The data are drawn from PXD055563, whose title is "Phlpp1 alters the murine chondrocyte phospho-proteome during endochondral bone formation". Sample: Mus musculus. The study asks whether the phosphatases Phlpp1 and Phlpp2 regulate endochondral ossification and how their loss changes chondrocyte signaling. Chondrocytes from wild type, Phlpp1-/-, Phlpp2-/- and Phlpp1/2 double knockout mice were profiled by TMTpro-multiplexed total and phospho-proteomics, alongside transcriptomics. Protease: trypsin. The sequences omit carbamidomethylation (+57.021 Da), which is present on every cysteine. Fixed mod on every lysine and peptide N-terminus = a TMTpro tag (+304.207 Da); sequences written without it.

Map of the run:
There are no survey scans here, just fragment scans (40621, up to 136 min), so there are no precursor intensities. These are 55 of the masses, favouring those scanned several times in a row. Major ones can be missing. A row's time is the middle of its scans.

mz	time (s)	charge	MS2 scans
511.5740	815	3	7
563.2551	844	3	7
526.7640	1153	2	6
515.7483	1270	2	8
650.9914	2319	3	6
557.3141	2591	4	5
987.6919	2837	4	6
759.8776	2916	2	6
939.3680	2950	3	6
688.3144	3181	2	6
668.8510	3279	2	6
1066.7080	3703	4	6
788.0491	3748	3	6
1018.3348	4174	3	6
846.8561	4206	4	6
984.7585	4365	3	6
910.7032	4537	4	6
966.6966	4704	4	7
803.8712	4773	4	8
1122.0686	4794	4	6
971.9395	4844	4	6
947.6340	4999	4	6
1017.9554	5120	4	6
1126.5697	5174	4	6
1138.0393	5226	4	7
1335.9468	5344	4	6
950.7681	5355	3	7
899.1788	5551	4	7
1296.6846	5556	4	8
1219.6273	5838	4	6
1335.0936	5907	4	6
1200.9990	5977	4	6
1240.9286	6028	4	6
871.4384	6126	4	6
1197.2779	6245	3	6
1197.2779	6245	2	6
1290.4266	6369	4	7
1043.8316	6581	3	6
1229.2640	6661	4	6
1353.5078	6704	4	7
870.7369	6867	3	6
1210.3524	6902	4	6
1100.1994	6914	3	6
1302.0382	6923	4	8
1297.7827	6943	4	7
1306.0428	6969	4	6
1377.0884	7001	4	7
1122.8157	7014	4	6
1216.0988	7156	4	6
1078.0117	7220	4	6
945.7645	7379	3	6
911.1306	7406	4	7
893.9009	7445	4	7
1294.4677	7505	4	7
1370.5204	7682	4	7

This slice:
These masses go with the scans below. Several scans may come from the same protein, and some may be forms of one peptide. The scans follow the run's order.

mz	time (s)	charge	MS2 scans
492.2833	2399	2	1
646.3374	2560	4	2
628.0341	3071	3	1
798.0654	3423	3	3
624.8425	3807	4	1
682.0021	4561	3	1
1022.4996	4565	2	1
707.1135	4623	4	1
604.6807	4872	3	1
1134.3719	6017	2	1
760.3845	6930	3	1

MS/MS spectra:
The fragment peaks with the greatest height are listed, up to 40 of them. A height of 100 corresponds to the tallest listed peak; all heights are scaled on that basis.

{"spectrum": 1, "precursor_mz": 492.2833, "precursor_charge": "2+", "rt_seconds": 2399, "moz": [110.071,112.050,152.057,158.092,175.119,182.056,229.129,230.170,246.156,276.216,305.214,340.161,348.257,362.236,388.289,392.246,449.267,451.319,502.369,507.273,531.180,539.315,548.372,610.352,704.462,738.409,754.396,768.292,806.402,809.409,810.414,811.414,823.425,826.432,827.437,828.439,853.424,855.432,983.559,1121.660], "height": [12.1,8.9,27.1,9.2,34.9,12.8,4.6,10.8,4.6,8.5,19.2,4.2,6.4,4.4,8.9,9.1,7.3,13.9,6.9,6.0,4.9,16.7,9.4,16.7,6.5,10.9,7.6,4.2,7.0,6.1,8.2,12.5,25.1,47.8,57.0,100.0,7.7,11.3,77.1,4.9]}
Peak labels:
* 158.092 = y1-NH3+
* 175.119 = y1+
* 229.129 = y2-NH3+
* 246.156 = y2+
* 305.214 = tag ion
* 392.246 = b1+
* 449.267 = b2+
* 738.409 = b5+
* 983.559 = parent+
Best hit: SGFAAAR - fairly high

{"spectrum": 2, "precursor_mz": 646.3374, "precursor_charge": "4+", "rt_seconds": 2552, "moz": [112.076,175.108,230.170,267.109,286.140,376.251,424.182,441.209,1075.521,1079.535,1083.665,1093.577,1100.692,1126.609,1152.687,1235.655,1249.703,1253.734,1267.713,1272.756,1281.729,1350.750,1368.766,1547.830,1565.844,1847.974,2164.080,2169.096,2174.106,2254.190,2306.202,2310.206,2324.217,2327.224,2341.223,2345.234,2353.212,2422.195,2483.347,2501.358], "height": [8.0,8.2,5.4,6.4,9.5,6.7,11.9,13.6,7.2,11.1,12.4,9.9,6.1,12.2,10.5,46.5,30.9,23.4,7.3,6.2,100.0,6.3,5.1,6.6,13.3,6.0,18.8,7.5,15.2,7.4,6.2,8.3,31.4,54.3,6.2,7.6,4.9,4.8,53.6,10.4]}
Peak labels:
* 376.251 = b1+
* 1235.655 = y8+
* 1249.703 = b7-H3PO4+
* 1847.974 = b12-H3PO4+
Best hit: AADEKGS[+79.9663]PRTEDEGK - low / AADEKGSPRT[+79.9663]EDEGK - very low

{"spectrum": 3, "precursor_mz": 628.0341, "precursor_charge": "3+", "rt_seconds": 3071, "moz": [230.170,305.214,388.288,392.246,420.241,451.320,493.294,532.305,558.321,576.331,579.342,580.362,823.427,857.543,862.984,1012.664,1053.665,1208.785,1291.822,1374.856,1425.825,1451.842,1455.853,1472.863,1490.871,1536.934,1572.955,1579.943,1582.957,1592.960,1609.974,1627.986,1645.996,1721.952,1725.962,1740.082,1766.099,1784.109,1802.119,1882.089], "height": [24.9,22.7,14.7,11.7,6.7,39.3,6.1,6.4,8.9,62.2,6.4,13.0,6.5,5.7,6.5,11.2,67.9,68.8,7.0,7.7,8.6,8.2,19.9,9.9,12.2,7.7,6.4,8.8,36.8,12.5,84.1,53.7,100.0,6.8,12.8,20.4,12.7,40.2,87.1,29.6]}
Peak labels:
* 305.214 = tag ion
* 392.246 = b1+
* 451.320 = y1+
* 493.294 = b2+
* 576.331 = b3-H3PO4+
* 580.362 = y2+
* 1012.664 = y3+
* 1208.785 = y5+
* 1291.822 = y6-H3PO4+
* 1882.089 = parent+
Best hit: STT[+79.9663]PVKEK - high

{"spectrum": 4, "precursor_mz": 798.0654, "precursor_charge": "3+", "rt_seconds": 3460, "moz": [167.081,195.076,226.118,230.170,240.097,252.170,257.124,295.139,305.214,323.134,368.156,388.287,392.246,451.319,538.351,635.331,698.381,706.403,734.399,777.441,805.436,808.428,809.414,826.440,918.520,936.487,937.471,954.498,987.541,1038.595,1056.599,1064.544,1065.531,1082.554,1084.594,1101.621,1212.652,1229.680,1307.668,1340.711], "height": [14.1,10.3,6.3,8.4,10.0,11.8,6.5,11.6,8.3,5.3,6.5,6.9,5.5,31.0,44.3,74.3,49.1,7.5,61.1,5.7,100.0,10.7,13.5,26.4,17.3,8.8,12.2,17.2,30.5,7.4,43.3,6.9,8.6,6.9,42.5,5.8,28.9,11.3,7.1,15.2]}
Peak labels:
* 226.118 = int PQ
* 257.124 = int QQ
* 305.214 = tag ion
* 392.246 = b1+
* 451.319 = y1+
* 538.351 = y2+
* 635.331 = b3+
* 698.381 = y3+
* 706.403 = a4+
* 734.399 = b4+
* 777.441 = a5+
* 805.436 = b5+
* 808.428 = y4-H2O+
* 809.414 = y4-NH3+
* 826.440 = y4+
* 918.520 = b6+
* 936.487 = y5-H2O+
* 937.471 = y5-NH3+
* 954.498 = y5+
* 987.541 = b7-H3PO4+
* 1064.544 = y6-H2O+
* 1065.531 = y6-NH3+
* 1082.554 = y6+
* 1084.594 = b8-H3PO4+
* 1212.652 = b9-H3PO4+
* 1307.668 = y8+
* 1340.711 = b10-H3PO4+
Best hit: SQDVAIS[+79.9663]PQQQQCSK - high

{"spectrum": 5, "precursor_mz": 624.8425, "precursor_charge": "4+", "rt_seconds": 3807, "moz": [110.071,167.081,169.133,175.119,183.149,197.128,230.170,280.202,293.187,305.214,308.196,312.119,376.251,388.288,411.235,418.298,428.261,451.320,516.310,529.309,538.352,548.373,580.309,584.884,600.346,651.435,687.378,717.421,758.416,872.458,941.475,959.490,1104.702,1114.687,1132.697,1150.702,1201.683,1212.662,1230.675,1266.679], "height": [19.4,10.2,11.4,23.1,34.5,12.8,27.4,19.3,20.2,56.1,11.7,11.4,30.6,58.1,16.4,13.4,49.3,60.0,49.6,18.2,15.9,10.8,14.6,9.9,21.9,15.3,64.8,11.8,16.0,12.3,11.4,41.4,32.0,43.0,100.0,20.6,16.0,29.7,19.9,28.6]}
Peak labels:
* 169.133 = int PV-CO
* 175.119 = y1+
* 197.128 = int PV
* 305.214 = tag ion
* 308.196 = int PPI
* 376.251 = b1+
* 411.235 = y4-NH3+
* 428.261 = y4+
* 516.310 = b3-H3PO4+
* 529.309 = y5+
* 580.309 = int PPISNA
* 600.346 = y6+
* 687.378 = y7+
* 758.416 = y8+
* 872.458 = y9+
* 941.475 = y10-H2O+
* 959.490 = y10+
* 1132.697 = b6-H3PO4+
* 1212.662 = b6-H2O+
* 1230.675 = b6+
* 1266.679 = y13+
Best hit: AAS[+79.9663]PSKPPISNASATPVGR - high

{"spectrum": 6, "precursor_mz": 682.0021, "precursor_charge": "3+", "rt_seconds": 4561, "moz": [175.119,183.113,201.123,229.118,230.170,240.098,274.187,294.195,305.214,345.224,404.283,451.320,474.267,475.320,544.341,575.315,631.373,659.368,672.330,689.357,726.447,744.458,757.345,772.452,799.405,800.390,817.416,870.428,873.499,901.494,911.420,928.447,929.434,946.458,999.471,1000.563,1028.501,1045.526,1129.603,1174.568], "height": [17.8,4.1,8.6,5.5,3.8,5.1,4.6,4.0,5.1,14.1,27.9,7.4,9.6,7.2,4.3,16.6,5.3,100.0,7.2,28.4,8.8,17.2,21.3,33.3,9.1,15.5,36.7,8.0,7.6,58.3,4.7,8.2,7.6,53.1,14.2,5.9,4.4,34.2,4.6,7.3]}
Peak labels:
* 175.119 = y1+
* 201.123 = int DL-CO
* 229.118 = int DL
* 274.187 = y2+
* 305.214 = tag ion
* 345.224 = y3+
* 404.283 = b1+
* 474.267 = y4+
* 475.320 = b2+
* 544.341 = b3-H3PO4+
* 575.315 = y5+
* 659.368 = b4-H3PO4+
* 672.330 = y6-NH3+
* 689.357 = y6+
* 757.345 = b4+
* 772.452 = b5-H3PO4+
* 799.405 = y7-H2O+
* 800.390 = y7-NH3+
* 817.416 = y7+
* 870.428 = b5+
* 901.494 = b6-H3PO4+
* 928.447 = y8-H2O+
* 929.434 = y8-NH3+
* 946.458 = y8+
* 999.471 = b6+
* 1000.563 = b7-H3PO4+
* 1028.501 = y9-NH3+
* 1045.526 = y9+
* 1129.603 = b8-H3PO4+
* 1174.568 = y10+
Best hit: VAS[+79.9663]DLEVEQNTEAVR - high

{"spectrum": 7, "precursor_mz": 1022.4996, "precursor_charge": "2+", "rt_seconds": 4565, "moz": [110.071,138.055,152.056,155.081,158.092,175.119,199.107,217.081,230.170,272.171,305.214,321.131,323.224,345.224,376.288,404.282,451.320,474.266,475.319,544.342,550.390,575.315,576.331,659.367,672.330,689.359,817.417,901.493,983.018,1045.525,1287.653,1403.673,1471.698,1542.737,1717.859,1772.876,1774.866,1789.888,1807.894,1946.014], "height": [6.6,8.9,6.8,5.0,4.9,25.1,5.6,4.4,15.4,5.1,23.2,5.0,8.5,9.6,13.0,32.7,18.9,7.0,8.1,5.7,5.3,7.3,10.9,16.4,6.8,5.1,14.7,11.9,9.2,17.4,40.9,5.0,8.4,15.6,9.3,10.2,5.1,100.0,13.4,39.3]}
Same neutral mass as scan 6, in a different charge state and at about the same time. Shared peaks include scan 6's b2+, y1+, y3+, y4+, y5+, y6+, y7+ and y9+.
Peak labels:
* 158.092 = y1-NH3+
* 175.119 = y1+
* 305.214 = tag ion
* 345.224 = y3+
* 376.288 = a1+
* 404.282 = b1+
* 474.266 = y4+
* 475.319 = b2+
* 544.342 = b3-H3PO4+
* 575.315 = y5+
* 659.367 = b4-H3PO4+
* 672.330 = y6-NH3+
* 689.359 = y6+
* 817.417 = y7+
* 901.493 = b6-H3PO4+
* 1045.525 = y9+
* 1287.653 = y11+
* 1471.698 = y13-H3PO4+
* 1542.737 = y14-H3PO4+
Best hit: VAS[+79.9663]DLEVEQNTEAVR - high

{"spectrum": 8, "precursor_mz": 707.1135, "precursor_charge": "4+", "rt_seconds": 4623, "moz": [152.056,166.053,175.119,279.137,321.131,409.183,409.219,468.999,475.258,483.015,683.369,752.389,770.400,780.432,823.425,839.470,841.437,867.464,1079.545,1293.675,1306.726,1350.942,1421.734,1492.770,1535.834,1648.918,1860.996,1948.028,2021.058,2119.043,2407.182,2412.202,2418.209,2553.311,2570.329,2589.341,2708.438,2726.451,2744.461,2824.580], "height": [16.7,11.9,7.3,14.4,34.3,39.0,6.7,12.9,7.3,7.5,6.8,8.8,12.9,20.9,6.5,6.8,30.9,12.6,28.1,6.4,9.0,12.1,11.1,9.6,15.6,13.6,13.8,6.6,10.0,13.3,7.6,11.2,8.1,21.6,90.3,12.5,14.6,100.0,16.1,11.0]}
Peak labels:
* 175.119 = y1+
* 780.432 = b4-H2O+
* 867.464 = b5-H3PO4+
* 1079.545 = b7-H3PO4+
* 1293.675 = b9-H3PO4+
* 1306.726 = y8+
* 1421.734 = b10-H3PO4+
* 1492.770 = b11-H3PO4+
* 1535.834 = y10+
* 1648.918 = y11+
* 1860.996 = y13+
Best hit: RSYSS[+79.9663]PDITQALQEEEKR - low / RSYS[+79.9663]SPDITQALQEEEKR - very low / RS[+79.9663]YSSPDITQALQEEEKR - very low

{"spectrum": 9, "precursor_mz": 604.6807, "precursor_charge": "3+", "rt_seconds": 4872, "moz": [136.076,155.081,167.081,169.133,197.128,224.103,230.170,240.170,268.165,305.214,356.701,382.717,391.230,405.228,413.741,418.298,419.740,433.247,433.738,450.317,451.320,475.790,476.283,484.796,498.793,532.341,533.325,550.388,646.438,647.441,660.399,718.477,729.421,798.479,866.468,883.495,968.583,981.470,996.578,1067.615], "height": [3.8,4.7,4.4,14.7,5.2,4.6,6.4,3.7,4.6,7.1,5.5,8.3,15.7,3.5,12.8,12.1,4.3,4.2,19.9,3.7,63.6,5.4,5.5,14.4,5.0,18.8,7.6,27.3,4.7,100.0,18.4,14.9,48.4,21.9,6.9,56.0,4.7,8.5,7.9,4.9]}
Peak labels:
* 155.081 = int PG
* 169.133 = int PV-CO
* 197.128 = int PV
* 268.165 = int PGL
* 305.214 = tag ion
* 418.298 = b1+
* 451.320 = y1+
* 532.341 = b2+
* 550.388 = y2+
* 647.441 = y3+
* 660.399 = b3+
* 718.477 = y4+
* 729.421 = b4-H3PO4+
* 883.495 = b6-H3PO4+
* 981.470 = b6+
* 996.578 = b7-H3PO4+
* 1067.615 = b8-H3PO4+
Best hit: LNQS[+79.9663]PGLAPVK - high

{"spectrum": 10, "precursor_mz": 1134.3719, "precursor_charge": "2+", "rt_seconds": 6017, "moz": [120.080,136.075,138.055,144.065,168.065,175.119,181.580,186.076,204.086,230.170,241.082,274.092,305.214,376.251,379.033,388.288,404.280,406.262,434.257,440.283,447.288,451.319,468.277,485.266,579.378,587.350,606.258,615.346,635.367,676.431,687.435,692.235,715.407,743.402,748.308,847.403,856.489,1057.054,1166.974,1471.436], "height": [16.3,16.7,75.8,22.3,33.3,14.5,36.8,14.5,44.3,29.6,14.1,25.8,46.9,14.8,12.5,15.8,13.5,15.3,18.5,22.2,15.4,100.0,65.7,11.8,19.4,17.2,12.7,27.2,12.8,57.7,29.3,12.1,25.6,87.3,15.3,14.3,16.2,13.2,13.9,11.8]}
Peak labels: none
Best hit: no reliable match

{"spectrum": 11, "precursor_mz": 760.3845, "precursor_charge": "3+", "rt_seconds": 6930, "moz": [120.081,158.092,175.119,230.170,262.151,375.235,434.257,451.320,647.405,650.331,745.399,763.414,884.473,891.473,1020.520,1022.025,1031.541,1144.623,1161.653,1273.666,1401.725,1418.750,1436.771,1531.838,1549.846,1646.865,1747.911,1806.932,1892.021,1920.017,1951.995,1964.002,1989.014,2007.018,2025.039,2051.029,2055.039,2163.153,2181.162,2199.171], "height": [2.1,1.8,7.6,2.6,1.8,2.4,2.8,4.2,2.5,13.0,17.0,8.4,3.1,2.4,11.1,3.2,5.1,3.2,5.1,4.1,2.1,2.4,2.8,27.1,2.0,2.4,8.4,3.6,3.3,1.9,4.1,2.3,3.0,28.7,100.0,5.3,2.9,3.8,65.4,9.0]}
Peak labels:
* 120.081 = immonium F
* 158.092 = y1-NH3+
* 175.119 = y1+
* 262.151 = y2+
* 375.235 = y3+
* 434.257 = b1+
* 650.331 = b3+
* 745.399 = b4-H2O+
* 763.414 = b4+
* 891.473 = b5+
* 1020.520 = b6+
* 1161.653 = y10-H3PO4+
* 1418.750 = b9-H2O+
* 1436.771 = b9+
* 1531.838 = y13-H3PO4+
* 1646.865 = y14-H3PO4+
* 1747.911 = y15-H3PO4+
* 1806.932 = b13-H3PO4+
* 1920.017 = b14-H3PO4+
Best hit: ETDLQELFRPFGS[+79.9663]ISR - high

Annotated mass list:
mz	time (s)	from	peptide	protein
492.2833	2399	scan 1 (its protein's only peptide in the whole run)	SGFAAAR	Eif3c (rests on one peptide)
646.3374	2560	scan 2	AADEKGS[+79.9663]PRTEDEGK (only a guess)	Srek1, if the peptide is right
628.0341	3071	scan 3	STT[+79.9663]PVKEK	Srek1
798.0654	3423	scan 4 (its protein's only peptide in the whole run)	SQDVAIS[+79.9663]PQQQQCSK	Edc3 (rests on one peptide)
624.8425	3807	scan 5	AAS[+79.9663]PSKPPISNASATPVGR	Anln
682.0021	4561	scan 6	VAS[+79.9663]DLEVEQNTEAVR	Anln
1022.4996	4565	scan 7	VAS[+79.9663]DLEVEQNTEAVR	Anln
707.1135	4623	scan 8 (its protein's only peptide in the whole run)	RSYSS[+79.9663]PDITQALQEEEKR (site uncertain)	Usp8 (rests on one peptide)
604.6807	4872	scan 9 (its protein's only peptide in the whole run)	LNQS[+79.9663]PGLAPVK	Adnp (rests on one peptide)
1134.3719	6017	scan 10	unknown	-
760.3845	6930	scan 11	ETDLQELFRPFGS[+79.9663]ISR	Eif3g

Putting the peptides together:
- Scans 5, 6 and 7: 2 peptides of Anillin (Anln, Q8K298). These scans cover residues 178-196 and 529-543 of its 1121 residues.